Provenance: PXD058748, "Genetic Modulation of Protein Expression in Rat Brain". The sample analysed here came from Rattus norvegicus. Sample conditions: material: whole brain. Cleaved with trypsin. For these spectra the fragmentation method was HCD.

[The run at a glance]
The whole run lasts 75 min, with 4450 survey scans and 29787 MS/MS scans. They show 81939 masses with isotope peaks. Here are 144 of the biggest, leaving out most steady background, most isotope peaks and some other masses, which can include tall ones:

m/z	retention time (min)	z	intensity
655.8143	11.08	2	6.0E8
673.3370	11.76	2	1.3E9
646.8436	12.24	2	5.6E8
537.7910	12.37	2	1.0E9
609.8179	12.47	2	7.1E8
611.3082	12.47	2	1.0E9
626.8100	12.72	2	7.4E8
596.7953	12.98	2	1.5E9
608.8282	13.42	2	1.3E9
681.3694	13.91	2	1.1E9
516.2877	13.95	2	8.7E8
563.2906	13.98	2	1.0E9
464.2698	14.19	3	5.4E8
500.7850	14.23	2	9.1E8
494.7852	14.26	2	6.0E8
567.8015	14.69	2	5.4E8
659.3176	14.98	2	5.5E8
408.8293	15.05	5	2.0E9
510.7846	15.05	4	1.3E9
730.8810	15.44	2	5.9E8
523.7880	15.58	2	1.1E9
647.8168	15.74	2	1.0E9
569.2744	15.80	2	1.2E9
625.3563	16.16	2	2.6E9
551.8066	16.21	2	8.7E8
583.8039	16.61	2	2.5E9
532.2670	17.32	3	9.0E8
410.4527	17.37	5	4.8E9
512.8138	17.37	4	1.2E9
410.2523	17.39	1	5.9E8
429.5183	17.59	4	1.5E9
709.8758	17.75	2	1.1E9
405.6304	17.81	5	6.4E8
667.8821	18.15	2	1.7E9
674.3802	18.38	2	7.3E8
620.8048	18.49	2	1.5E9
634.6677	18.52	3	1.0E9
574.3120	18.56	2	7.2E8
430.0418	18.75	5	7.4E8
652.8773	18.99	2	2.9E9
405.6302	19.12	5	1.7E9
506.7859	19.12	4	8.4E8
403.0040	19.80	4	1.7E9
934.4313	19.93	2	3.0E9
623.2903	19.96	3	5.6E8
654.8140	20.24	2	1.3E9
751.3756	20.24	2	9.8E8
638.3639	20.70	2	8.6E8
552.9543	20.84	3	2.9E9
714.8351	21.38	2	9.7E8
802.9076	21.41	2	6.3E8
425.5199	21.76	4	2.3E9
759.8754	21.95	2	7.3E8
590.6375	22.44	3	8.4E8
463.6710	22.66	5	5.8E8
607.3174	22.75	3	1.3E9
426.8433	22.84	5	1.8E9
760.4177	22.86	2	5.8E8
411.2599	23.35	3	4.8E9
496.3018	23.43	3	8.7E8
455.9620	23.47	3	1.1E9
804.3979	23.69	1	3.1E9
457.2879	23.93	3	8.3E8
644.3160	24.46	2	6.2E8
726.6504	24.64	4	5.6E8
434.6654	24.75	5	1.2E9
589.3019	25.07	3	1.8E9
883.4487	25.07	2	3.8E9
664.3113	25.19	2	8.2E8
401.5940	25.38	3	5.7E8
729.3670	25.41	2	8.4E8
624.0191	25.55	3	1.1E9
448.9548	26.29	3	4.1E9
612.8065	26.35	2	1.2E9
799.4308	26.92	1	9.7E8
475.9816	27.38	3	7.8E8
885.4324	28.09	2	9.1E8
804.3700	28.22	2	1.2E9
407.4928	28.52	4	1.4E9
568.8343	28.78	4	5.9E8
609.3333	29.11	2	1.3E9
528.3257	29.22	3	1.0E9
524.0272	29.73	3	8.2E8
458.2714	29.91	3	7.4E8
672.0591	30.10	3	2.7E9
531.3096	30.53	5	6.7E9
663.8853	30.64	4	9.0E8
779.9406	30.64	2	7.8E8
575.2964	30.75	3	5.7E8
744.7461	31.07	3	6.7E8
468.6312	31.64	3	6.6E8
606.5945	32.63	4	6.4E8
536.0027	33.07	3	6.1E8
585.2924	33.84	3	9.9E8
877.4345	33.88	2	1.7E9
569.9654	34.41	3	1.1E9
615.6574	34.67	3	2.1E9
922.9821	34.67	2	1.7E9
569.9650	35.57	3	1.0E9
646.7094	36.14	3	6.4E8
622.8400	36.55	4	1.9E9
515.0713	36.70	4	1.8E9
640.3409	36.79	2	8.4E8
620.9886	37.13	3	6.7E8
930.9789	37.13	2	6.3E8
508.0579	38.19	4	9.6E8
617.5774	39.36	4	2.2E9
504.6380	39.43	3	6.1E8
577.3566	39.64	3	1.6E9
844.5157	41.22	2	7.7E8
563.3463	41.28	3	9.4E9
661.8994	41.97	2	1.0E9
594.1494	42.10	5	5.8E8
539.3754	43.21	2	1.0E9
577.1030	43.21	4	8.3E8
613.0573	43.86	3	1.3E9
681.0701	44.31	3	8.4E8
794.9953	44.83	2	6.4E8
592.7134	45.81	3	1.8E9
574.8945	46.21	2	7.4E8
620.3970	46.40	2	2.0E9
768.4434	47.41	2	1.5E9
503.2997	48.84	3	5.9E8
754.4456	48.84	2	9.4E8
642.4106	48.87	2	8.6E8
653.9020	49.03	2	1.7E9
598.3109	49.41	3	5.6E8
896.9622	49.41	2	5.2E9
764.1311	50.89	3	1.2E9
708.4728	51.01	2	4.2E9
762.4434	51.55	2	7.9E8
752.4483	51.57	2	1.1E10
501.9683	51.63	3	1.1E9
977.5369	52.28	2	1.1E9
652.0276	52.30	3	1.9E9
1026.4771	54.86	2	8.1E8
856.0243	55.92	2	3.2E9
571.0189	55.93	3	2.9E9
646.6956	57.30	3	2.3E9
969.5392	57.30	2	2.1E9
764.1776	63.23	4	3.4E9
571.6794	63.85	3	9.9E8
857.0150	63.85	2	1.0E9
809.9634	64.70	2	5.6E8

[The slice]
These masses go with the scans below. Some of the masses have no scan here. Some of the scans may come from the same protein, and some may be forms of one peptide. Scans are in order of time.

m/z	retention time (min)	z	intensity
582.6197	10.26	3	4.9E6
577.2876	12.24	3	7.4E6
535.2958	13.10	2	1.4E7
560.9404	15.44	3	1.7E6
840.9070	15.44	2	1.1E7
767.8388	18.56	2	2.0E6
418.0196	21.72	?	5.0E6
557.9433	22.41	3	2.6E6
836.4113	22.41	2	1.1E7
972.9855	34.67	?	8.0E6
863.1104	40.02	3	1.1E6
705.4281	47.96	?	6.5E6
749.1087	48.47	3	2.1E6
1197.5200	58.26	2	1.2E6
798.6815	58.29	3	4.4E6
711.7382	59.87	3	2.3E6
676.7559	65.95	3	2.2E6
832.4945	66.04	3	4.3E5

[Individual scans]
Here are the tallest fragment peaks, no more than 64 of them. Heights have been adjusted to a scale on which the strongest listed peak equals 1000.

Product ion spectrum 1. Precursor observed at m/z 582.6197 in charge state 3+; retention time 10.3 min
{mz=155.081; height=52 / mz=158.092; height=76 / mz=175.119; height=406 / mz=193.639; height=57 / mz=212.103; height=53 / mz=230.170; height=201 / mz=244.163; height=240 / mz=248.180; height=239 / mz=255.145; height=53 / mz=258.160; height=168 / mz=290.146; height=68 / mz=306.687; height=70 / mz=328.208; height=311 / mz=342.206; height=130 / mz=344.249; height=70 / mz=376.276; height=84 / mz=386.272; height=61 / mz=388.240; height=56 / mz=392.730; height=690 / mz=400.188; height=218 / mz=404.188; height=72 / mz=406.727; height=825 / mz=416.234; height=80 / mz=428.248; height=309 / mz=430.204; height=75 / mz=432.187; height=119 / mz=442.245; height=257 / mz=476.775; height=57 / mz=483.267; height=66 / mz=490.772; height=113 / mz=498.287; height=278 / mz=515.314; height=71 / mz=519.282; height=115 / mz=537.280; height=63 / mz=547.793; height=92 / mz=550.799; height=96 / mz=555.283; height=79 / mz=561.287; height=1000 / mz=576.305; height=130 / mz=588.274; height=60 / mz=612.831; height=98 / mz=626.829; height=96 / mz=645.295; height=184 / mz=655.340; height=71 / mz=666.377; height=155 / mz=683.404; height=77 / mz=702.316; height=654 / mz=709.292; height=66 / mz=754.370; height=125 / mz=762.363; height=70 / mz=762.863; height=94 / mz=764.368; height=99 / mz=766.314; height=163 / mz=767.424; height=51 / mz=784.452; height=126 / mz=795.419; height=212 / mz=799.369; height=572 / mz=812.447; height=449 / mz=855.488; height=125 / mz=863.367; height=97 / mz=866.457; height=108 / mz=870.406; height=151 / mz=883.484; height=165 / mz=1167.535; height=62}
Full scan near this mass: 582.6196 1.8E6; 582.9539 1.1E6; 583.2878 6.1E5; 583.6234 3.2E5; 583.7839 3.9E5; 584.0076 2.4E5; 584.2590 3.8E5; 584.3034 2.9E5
Annotated peaks: y1 (175.119) | y2 (290.146) | y7 (709.292) | y8 (766.314) | y9 (863.367) | y9^2 (432.187) | b1 (386.272) | b1^2 (193.639) | b2 (515.314) | b2^2 (258.160) | b3^2 (306.687) | b4 (683.404) | b4^2 (342.206) | b5 (812.447) | b5^2 (406.727) | b6 (883.484) | b6^2 (442.245) | b7^2 (490.772) | b8^2 (519.282) | b9^2 (547.793) | b10^2 (576.305) | b11^2 (626.829) | b12^2 (655.340) | y1-NH3 (158.092) | y4-CH4SO (430.204) | y6-CH4SO (588.274) | y7-CH4SO (645.295) | y8-CH4SO (702.316) | y9-CH4SO (799.369) | y9-CH4SO^2 (400.188) | y10-CH4SO (870.406) | y13-CH4SO (1167.535) | b2-NH3 (498.287) | b4-NH3 (666.377) | b5-NH3 (795.419) | b6-NH3 (866.457) | a5 (784.452) | a6 (855.488) | parent-CH4SO^3 (561.287) | int(PG) (155.081) | int(PGG) (212.103) | tag ion (230.170)
ID: [TMT6plex]-REPAEAPGGGTGM[Oxidation]DR, almost certain, 99%
From: Scaffold attachment factor B1 (Safb, O88453)

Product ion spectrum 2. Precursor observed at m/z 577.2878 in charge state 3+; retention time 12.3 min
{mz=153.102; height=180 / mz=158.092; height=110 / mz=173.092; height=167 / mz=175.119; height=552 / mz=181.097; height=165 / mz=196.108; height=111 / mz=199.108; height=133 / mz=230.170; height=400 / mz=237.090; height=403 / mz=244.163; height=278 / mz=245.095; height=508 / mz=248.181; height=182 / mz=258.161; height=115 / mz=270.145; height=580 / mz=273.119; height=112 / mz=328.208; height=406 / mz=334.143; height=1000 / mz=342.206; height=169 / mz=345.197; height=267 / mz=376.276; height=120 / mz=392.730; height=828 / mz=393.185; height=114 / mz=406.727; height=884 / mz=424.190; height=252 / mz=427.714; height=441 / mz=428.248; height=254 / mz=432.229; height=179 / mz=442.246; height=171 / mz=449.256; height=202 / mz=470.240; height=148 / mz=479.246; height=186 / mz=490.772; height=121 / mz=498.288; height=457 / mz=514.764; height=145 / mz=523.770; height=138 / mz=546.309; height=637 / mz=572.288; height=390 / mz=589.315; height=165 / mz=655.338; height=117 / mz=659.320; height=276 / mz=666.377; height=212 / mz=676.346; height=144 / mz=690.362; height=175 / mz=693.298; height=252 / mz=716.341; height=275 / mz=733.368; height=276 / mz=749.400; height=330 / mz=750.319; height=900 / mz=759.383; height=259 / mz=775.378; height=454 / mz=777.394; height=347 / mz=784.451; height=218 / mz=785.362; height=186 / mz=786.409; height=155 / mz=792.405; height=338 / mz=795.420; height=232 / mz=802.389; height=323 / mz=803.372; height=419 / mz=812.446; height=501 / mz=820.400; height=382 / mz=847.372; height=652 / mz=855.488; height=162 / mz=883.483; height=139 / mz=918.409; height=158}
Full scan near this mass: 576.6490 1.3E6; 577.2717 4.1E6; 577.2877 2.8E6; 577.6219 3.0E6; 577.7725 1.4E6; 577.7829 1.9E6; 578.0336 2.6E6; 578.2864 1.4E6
Compared with scan 1, the neutral mass is about 16.00 Da lighter. The peaks in common include that scan's b4^2, b5, b5^2, b6, b6^2, b7^2, b12^2 and y1. Shifted by that mass, divided by the ion's charge: scan 1's y7 to 693.298, y8 to 750.319, y9 to 847.372, y9^2 to 424.190.
Annotated peaks: y1 (175.119) | y7 (693.298) | y8 (750.319) | y9 (847.372) | y9^2 (424.190) | y10 (918.409) | b2^2 (258.161) | b4^2 (342.206) | b5 (812.446) | b5^2 (406.727) | b6 (883.483) | b6^2 (442.246) | b7^2 (490.772) | b12^2 (655.338) | y1-NH3 (158.092) | y2-NH3 (273.119) | b2-NH3 (498.288) | b4-NH3 (666.377) | b5-NH3 (795.420) | a5 (784.451) | a6 (855.488) | tag ion (230.170)
ID: [TMT6plex]-REPAEAPGGGTGMDR, almost certain, 99%
From: Scaffold attachment factor B1 (Safb, O88453)

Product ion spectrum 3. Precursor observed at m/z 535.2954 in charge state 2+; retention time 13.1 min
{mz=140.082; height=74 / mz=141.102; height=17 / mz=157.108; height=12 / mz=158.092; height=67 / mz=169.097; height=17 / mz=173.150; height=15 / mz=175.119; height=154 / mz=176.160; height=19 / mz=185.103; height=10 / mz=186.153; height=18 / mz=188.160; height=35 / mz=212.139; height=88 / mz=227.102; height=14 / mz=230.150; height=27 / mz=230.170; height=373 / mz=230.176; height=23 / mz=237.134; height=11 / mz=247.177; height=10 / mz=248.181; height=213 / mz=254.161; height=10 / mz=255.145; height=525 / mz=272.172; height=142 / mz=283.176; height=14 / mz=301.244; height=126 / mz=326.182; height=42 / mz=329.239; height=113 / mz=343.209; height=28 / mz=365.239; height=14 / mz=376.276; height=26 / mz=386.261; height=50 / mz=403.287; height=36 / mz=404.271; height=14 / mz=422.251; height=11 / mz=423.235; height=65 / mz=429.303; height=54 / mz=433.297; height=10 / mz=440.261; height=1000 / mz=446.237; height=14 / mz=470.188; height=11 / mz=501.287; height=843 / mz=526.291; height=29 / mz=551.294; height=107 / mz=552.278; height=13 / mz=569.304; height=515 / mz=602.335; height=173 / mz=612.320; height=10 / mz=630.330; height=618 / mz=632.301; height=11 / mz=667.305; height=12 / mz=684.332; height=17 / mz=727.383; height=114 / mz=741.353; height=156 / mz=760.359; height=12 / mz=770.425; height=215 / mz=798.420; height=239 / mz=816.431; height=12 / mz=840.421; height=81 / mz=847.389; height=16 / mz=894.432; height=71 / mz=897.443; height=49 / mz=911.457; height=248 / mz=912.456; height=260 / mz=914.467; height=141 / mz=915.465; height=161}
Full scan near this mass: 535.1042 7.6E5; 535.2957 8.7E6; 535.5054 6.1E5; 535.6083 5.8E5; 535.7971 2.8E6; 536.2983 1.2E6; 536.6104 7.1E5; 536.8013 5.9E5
Annotated peaks: y1 (175.119) | y2 (272.172) | y3 (343.209) | y4 (440.261) | y5 (569.304) | y6 (684.332) | y7 (741.353) | b1 (329.239) | b2 (386.261) | b3 (501.287) | b4 (630.330) | b5 (727.383) | b6 (798.420) | y1-H2O (157.108) | y1-NH3 (158.092) | y2-H2O (254.161) | y2-NH3 (255.145) | y3-NH3 (326.182) | y4-H2O (422.251) | y4-NH3 (423.235) | y5-H2O (551.294) | y5-NH3 (552.278) | y6-NH3 (667.305) | b4-H2O (612.320) | a1 (301.244) | a4 (602.335) | a6 (770.425) | parent-H2O^2 (526.291) | int(PA-CO) (141.102) | int(PA) (169.097) | int(EP) (227.102) | tag ion (230.170)
ID: [TMT6plex]-VGDEPAPR, almost certain, 99%
From: Capping protein inhibiting regulator of actin dynamics (Cracd, A0ABK0LCY4)

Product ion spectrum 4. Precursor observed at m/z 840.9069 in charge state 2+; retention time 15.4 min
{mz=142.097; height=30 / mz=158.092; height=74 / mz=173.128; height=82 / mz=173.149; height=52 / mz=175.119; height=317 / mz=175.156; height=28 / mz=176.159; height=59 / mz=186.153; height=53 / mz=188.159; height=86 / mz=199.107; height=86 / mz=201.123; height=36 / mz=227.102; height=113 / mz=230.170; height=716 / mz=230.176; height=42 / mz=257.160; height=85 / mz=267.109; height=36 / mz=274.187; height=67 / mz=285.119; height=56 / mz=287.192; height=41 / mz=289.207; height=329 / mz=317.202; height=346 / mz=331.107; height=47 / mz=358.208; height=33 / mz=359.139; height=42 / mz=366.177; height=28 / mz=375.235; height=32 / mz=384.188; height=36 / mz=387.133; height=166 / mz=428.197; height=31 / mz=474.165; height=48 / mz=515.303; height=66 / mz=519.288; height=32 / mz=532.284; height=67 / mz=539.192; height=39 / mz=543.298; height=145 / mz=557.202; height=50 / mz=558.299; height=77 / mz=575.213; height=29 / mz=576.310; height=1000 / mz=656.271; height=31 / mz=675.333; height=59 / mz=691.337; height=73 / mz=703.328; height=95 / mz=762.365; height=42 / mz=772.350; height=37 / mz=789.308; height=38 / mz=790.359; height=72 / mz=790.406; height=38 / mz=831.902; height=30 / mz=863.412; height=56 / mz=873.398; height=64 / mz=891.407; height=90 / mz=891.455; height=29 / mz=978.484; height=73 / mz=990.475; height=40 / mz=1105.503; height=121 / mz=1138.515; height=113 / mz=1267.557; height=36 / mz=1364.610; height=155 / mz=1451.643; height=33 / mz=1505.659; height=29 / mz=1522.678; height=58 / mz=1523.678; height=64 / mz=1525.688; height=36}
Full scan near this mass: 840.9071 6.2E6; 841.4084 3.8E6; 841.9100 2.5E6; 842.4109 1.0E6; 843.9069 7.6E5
Annotated peaks: y1 (175.119) | y2 (274.187) | y3 (375.235) | y5 (519.288) | y6 (576.310) | y7 (691.337) | y8 (790.406) | y9 (891.455) | y10 (978.484) | y11 (1138.515) | y12 (1267.557) | y13 (1364.610) | b1 (317.202) | b3 (543.298) | b4 (703.328) | b5 (790.359) | b6 (891.407) | b7 (990.475) | b8 (1105.503) | y1-NH3 (158.092) | y2-NH3 (257.160) | y3-NH3 (358.208) | y6-H2O (558.299) | b5-H2O (772.350) | b6-H2O (873.398) | a1 (289.207) | a3 (515.303) | a4 (675.333) | a5 (762.365) | a6 (863.412) | parent-H2O^2 (831.902) | int(TV-CO) (173.128) | int(PE-CO) (199.107) | int(TV) (201.123) | int(PE) (227.102) | int(PEC[Carbamidomethyl]) (387.133) | int(PEC[Carbamidomethyl]S) (474.165) | int(PEC[Carbamidomethyl]ST) (575.213) | tag ion (230.170)
ID: [TMT6plex]-SPEC[Carbamidomethyl]STVDGGSTVR, almost certain, 99%
From: Protein phosphatase 1 regulatory subunit (Ppp1r12c, A0A0G2K4R1)

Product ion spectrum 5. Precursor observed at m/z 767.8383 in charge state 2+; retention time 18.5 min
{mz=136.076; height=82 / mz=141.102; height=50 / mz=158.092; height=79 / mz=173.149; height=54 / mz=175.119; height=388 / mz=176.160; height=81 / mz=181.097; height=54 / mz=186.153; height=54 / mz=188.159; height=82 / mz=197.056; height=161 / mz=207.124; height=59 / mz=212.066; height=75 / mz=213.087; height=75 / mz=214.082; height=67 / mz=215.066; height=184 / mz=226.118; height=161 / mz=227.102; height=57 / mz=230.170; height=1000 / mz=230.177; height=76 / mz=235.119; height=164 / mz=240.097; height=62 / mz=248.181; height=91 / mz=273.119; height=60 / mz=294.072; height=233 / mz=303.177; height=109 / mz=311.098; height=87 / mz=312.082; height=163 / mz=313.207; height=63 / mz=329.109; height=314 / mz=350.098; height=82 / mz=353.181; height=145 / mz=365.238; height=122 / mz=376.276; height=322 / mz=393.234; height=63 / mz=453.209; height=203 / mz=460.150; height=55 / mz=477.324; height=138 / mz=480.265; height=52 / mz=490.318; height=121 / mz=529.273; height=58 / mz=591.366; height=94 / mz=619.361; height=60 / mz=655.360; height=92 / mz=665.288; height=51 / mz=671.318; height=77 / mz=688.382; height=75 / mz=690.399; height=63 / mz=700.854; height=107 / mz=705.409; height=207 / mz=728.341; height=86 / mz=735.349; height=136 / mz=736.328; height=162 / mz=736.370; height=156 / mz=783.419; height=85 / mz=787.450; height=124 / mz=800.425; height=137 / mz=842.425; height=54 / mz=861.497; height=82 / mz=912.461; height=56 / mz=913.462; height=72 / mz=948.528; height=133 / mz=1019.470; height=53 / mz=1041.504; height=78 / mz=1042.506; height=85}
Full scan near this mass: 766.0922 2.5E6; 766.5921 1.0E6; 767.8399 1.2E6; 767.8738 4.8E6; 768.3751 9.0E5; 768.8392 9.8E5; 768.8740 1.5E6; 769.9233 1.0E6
Annotated peaks: y1 (175.119) | y3 (453.209) | y5 (665.288) | y6 (736.328) | b1 (393.234) | b2 (480.265) | y1-NH3 (158.092) | y2-NH3 (273.119) | b5-CH4SO (735.349) | a1 (365.238) | imm. Y (136.076) | tag ion (230.170)
ID: [TMT6plex]-YSM[Oxidation]GDAPDYDR, almost certain, 99%
From: Glutathione S-transferase Mu 2 (Gstm2, P08010)

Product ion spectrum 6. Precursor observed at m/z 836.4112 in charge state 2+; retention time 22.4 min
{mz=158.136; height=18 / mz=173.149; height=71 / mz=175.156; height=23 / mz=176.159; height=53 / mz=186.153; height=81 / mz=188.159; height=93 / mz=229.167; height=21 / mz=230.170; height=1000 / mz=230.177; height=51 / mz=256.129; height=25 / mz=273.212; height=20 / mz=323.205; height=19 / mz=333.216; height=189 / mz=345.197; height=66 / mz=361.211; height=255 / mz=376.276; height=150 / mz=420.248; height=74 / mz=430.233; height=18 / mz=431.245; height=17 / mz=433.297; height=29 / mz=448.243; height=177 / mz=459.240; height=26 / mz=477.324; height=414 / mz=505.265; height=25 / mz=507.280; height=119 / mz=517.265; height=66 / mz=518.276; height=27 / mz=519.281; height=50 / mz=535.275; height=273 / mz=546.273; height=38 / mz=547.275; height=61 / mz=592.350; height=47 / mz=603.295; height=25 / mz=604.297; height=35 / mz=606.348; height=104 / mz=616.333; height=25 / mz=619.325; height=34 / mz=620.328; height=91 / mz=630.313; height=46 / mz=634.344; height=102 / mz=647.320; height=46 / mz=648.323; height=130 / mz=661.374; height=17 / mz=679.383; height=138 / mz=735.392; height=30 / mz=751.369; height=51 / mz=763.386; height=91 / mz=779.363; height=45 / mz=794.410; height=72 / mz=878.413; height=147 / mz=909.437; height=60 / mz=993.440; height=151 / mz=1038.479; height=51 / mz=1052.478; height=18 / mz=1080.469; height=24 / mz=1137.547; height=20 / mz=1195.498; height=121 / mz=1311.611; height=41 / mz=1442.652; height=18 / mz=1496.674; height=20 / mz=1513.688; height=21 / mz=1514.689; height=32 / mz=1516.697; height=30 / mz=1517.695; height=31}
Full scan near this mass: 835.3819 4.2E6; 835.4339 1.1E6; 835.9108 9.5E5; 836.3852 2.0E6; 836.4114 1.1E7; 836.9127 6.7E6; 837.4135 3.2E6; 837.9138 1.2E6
Annotated peaks: y1 (376.276) | y2 (477.324) | y3 (592.350) | y4 (679.383) | y5 (794.410) | y6 (909.437) | y7 (1038.479) | y8 (1137.547) | y10 (1311.611) | b1 (361.211) | b2 (448.243) | b3 (535.275) | b4 (634.344) | b5 (763.386) | b6 (878.413) | b7 (993.440) | b8 (1080.469) | b9 (1195.498) | y4-H2O (661.374) | b2-H2O (430.233) | b3-H2O (517.265) | b4-H2O (616.333) | a1 (333.216) | a2 (420.248) | a3 (507.280) | a4 (606.348) | a5 (735.392) | a8 (1052.478) | tag ion (230.170)
ID: [TMT6plex]-MSSVEDDSDTK[TMT6plex], almost certain, 99%
From: Scaffold attachment factor B1 (Safb, O88453)

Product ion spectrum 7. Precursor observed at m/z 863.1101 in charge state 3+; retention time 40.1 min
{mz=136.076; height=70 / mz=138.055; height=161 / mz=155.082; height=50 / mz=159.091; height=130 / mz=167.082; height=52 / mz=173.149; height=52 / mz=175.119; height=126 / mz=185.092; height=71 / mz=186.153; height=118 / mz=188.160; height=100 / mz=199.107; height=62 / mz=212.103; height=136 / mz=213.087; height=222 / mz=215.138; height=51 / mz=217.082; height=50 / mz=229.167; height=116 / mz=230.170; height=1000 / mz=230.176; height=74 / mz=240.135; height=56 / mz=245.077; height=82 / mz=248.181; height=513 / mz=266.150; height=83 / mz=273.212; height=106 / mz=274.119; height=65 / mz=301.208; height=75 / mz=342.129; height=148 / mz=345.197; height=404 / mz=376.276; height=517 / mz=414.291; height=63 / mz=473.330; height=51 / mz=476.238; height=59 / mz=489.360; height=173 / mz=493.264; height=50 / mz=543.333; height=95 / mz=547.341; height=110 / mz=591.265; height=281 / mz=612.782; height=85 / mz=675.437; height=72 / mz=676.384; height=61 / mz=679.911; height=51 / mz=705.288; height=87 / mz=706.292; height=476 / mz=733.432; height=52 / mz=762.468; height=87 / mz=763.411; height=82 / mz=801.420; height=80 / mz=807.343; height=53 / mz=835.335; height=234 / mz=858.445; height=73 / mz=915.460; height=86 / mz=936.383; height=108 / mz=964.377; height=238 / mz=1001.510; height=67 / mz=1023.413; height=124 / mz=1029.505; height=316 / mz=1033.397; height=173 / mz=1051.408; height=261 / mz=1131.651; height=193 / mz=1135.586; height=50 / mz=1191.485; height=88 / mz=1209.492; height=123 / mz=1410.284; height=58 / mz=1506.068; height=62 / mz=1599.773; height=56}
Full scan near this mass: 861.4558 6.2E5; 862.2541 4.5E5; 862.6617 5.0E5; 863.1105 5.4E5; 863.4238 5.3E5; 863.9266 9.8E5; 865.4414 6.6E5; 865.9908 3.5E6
Annotated peaks: y1 (376.276) | y3 (547.341) | y4 (676.384) | y5 (763.411) | b1 (301.208) | b2 (414.291) | b3 (543.333) | b5 (801.420) | b6 (858.445) | b7 (915.460) | b8 (1029.505) | a1 (273.212) | a8 (1001.510) | tag ion (230.170)
ID: [TMT6plex]-AIEEEGGNPDEIEVISEGNK[TMT6plex], almost certain, 99%
From: Scaffold attachment factor B1 (Safb, O88453)
Another precursor seems to contribute: [TMT6plex]-DMDDEESWIK[TMT6plex] (2+), giving b2 (476.238) | y2 (489.360) | b3 (591.265) | y3 (675.437) | b4 (706.292) | y4 (762.468) | b5 (835.335) | b6 (964.377) | b7 (1051.408) | y7 (1135.586)

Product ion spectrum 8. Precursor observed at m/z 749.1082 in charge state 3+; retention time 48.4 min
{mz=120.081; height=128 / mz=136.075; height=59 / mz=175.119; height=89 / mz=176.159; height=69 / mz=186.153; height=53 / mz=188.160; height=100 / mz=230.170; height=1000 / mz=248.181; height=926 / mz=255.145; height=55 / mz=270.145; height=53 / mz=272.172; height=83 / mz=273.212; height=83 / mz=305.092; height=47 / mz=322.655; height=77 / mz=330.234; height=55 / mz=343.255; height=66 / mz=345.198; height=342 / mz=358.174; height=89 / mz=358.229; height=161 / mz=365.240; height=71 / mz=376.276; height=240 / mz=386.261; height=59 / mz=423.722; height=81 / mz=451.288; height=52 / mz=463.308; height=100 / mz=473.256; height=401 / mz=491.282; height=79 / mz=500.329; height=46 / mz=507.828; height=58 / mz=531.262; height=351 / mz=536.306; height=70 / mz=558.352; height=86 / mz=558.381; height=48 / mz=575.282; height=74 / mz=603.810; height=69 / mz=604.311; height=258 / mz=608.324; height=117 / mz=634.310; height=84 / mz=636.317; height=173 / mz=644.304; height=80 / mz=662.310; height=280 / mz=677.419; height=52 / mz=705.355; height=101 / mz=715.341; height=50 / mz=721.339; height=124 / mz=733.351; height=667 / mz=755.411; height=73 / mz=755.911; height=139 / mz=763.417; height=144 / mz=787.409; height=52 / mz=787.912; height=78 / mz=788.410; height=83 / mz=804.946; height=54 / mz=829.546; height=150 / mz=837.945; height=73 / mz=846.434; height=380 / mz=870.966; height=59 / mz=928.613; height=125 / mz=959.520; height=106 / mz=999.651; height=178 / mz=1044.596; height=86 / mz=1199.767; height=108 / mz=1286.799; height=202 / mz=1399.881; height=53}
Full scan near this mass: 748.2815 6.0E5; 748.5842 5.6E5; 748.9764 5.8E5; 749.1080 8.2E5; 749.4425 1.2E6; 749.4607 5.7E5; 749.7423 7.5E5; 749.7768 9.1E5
Annotated peaks: y1 (175.119) | y2 (272.172) | y5 (829.546) | y6 (928.613) | y7 (999.651) | y7^2 (500.329) | y9 (1199.767) | y10 (1286.799) | y11 (1399.881) | b1 (358.229) | b3 (575.282) | b4 (662.310) | b5 (733.351) | b6 (846.434) | b7 (959.520) | y2-NH3 (255.145) | b4-H2O (644.304) | b5-H2O (715.341) | a1 (330.234) | a5 (705.355) | int(C[Carbamidomethyl]GS) (305.092) | int(SLK[TMT6plex]) (558.381) | tag ion (230.170)
ID: [TMT6plex]-QC[Carbamidomethyl]GSALISSLAVSLK[TMT6plex]PR, almost certain, 99%
From: CWF19-like protein 1 (Cwf19l1, A6JHE9)

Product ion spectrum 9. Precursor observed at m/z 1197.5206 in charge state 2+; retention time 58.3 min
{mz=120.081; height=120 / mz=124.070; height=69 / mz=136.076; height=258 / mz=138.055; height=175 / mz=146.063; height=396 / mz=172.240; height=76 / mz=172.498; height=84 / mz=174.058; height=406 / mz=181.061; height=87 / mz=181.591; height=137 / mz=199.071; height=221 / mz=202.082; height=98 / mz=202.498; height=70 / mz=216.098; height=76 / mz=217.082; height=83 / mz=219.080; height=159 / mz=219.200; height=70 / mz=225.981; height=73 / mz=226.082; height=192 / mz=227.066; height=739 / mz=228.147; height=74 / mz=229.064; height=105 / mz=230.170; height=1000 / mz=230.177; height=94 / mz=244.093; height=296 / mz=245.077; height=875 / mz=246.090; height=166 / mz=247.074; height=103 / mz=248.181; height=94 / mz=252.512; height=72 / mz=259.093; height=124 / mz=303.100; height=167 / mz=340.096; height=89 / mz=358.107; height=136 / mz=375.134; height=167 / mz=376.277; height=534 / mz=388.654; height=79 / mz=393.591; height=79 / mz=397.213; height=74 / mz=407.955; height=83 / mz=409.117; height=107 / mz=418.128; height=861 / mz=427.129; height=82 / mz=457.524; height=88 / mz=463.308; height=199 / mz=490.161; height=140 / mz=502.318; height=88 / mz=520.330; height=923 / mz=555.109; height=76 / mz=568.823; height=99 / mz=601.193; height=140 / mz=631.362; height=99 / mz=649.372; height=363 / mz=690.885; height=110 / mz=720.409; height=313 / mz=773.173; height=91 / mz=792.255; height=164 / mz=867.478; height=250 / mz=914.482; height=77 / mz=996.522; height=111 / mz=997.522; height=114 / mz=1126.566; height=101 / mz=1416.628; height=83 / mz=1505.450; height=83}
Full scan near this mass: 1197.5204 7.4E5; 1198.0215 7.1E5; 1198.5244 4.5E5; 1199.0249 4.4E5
Annotated peaks: y1 (376.277) | y2 (463.308) | y3 (520.330) | y4 (649.372) | y5 (720.409) | y6 (867.478) | y7 (996.522) | b1 (174.058) | b2 (303.100) | b3 (418.128) | b6 (792.255) | y3-H2O (502.318) | y4-H2O (631.362) | a1 (146.063) | int(SN) (202.082) | int(NE-CO) (216.098) | int(ED-CO) (217.082) | int(DM-CO) (219.080) | int(NE-H2O) (226.082) | int(ED-H2O) (227.066) | int(NE) (244.093) | int(ED) (245.077) | int(MN) (246.090) | int(DM) (247.074) | int(EE) (259.093) | int(MNE) (375.134) | int(EDMN) (490.161) | imm. F (120.081) | imm. Y (136.076) | tag ion (230.170) | y7 isotope (997.522)
ID: [Acetyl]-MEDMNEYSNIEEFAEGSK[TMT6plex], almost certain, 99%
From: Heterogeneous nuclear ribonucleoprotein D-like (Hnrnpdl, A0A0G2KAZ7)

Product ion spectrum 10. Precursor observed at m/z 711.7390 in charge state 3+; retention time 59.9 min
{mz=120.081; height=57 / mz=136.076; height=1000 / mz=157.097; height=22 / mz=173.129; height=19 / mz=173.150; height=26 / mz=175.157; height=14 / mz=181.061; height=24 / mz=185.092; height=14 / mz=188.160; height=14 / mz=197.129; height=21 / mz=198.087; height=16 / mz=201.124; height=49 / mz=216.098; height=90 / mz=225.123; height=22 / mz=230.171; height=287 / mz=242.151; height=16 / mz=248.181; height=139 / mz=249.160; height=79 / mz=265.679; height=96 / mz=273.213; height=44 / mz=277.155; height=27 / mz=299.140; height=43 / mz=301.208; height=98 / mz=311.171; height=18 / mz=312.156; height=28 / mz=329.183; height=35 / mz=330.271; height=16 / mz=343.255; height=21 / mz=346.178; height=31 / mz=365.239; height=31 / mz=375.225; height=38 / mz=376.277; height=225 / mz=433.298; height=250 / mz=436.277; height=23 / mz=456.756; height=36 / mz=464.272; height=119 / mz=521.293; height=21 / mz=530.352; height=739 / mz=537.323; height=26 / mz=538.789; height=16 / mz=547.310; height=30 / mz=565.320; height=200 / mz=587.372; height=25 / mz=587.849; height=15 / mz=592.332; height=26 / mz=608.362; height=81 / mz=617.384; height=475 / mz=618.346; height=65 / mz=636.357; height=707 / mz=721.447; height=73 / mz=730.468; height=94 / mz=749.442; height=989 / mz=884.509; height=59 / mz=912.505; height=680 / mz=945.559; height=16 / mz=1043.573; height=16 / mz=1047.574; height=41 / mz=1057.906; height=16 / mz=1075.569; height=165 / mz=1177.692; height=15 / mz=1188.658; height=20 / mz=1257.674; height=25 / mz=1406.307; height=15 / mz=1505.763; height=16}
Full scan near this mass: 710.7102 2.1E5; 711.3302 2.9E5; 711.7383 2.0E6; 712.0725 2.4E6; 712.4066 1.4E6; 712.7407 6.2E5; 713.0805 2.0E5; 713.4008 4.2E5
Annotated peaks: y1 (376.277) | y2 (433.298) | y3 (530.352) | y3^2 (265.679) | y4 (617.384) | y5 (730.468) | y7 (945.559) | b1 (301.208) | b2 (464.272) | b3 (565.320) | b4 (636.357) | b5 (749.442) | b6 (912.505) | b7 (1075.569) | b8 (1188.658) | b3-H2O (547.310) | b4-H2O (618.346) | b9-H2O (1257.674) | a1 (273.213) | a2 (436.277) | a3 (537.323) | a4 (608.362) | a5 (721.447) | a6 (884.509) | a7 (1047.574) | int(SP-CO) (157.097) | int(LS-CO) (173.129) | int(SP) (185.092) | int(SQ-H2O) (198.087) | int(LS) (201.124) | int(SQ) (216.098) | int(QL) (242.151) | int(LY-CO) (249.160) | int(LY) (277.155) | int(LSQ-H2O) (311.171) | int(LSQ) (329.183) | imm. Y (136.076) | tag ion (230.171)
ID: [TMT6plex]-AYTALYYLSQLSPGK[TMT6plex], almost certain, 99%
From: Crystallin zeta like 1 (Cryzl1, Q5XI39)

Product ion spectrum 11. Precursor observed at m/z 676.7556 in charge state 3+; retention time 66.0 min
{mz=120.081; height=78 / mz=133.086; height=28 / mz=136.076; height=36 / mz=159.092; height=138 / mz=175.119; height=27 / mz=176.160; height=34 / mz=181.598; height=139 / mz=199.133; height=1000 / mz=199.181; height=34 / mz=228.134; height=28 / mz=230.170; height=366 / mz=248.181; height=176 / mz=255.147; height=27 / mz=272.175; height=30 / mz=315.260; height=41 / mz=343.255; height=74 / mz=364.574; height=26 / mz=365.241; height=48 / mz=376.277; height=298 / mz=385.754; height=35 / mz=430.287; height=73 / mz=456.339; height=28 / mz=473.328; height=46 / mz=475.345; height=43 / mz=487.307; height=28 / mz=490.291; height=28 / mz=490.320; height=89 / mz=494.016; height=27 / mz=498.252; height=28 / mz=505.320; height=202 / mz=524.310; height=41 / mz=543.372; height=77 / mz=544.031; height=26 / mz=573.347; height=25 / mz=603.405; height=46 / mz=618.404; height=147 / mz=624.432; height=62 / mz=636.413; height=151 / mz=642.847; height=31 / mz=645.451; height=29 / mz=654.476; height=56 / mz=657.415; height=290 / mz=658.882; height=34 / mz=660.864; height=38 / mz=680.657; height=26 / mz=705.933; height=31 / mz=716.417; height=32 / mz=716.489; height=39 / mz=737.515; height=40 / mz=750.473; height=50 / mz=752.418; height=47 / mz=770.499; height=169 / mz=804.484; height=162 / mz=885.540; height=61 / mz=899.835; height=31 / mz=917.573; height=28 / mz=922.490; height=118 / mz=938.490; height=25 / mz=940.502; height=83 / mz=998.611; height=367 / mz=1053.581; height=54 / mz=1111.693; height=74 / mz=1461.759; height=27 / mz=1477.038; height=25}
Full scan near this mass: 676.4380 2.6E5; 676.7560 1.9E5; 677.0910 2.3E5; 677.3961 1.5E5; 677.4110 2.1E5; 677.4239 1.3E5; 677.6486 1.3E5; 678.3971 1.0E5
Annotated peaks: y1 (376.277) | y2 (505.320) | y3 (618.404) | y4 (804.484) | y5 (917.573) | y7^2 (573.347) | b1 (343.255) | b2 (430.287) | b3 (543.372) | b4 (657.415) | b5 (770.499) | b7 (998.611) | b8 (1111.693) | y2-H2O (487.307) | a1 (315.260) | imm. W (159.092) | tag ion (230.170)
ID: [TMT6plex]-LSLNLLDLIWLEK[TMT6plex], almost certain, 99%
From: NADH-ubiquinone oxidoreductase chain 5 (Mt-nd5, P11661)

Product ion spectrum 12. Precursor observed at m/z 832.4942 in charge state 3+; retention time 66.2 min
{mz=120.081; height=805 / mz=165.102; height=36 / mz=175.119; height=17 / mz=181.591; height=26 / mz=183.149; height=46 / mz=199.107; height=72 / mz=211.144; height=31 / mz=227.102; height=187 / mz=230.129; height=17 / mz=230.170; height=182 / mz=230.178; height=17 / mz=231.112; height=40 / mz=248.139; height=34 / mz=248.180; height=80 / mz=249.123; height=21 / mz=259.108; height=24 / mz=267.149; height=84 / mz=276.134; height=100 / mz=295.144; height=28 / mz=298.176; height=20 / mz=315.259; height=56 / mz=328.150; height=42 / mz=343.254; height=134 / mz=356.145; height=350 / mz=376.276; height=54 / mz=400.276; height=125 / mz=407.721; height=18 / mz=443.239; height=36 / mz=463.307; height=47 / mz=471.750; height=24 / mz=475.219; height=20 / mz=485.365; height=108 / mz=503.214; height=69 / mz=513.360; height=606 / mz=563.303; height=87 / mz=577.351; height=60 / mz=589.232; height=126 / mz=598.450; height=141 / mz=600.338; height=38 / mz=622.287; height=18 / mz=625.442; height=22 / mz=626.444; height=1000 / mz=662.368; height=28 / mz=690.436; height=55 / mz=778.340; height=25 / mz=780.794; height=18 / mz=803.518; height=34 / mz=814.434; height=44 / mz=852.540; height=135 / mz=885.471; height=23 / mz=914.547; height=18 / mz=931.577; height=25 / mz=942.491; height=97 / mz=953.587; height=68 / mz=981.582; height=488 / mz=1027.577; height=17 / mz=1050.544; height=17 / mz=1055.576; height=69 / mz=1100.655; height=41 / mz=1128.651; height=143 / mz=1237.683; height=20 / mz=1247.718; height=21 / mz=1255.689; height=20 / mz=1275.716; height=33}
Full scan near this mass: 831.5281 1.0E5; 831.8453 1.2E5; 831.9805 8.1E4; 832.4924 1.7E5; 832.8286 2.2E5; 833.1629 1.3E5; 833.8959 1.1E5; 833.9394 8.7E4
Annotated peaks: y1 (376.276) | y2 (463.307) | y3 (577.351) | y4 (690.436) | y5 (803.518) | y6 (931.577) | b1 (343.254) | b3 (600.338) | b5 (814.434) | b6 (885.471) | b7 (942.491) | b8 (1055.576) | b10 (1255.689) | y6-NH3 (914.547) | b10-H2O (1237.683) | a1 (315.259) | a8 (1027.577) | tag ion (230.170)
ID: [TMT6plex]-IPC[Carbamidomethyl]VDAGLISPLVQLLNSK[TMT6plex], highly likely, 90%
From: Rap1 GTPase-GDP dissociation stimulator 1 (Rap1gds1, A0A0G2K1D2)

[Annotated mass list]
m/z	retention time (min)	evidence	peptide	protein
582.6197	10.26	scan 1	[TMT6plex]-REPAEAPGGGTGM[Oxidation]DR	Safb
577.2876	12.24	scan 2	[TMT6plex]-REPAEAPGGGTGMDR	Safb
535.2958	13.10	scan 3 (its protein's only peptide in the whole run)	[TMT6plex]-VGDEPAPR	Cracd (rests on one peptide)
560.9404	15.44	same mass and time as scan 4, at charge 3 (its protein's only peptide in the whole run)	[TMT6plex]-SPEC[Carbamidomethyl]STVDGGSTVR	Ppp1r12c (rests on one peptide)
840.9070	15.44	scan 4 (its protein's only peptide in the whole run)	[TMT6plex]-SPEC[Carbamidomethyl]STVDGGSTVR	Ppp1r12c (rests on one peptide)
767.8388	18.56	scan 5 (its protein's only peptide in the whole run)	[TMT6plex]-YSM[Oxidation]GDAPDYDR	Gstm2 (rests on one peptide)
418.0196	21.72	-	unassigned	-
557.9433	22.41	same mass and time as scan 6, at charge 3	[TMT6plex]-MSSVEDDSDTK[TMT6plex]	Safb
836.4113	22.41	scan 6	[TMT6plex]-MSSVEDDSDTK[TMT6plex]	Safb
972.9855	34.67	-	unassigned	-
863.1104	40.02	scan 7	[TMT6plex]-AIEEEGGNPDEIEVISEGNK[TMT6plex]	Safb
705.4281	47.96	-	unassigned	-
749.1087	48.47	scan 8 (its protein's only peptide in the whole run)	[TMT6plex]-QC[Carbamidomethyl]GSALISSLAVSLK[TMT6plex]PR	Cwf19l1 (rests on one peptide)
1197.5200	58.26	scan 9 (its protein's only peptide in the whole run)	[Acetyl]-MEDMNEYSNIEEFAEGSK[TMT6plex]	Hnrnpdl (rests on one peptide)
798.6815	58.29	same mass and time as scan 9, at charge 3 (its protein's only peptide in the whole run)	[Acetyl]-MEDMNEYSNIEEFAEGSK[TMT6plex]	Hnrnpdl (rests on one peptide)
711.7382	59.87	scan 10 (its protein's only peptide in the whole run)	[TMT6plex]-AYTALYYLSQLSPGK[TMT6plex]	Cryzl1 (rests on one peptide)
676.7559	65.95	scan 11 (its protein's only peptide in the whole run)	[TMT6plex]-LSLNLLDLIWLEK[TMT6plex]	Mt-nd5 (rests on one peptide)
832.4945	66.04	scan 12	[TMT6plex]-IPC[Carbamidomethyl]VDAGLISPLVQLLNSK[TMT6plex]	Rap1gds1

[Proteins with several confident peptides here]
- Scans 1, 2, 6 and 7: 3 peptides of Scaffold attachment factor B1 (Safb, O88453). These scans cover residues 64-83, 317-331 and 404-414 of its 931 residues.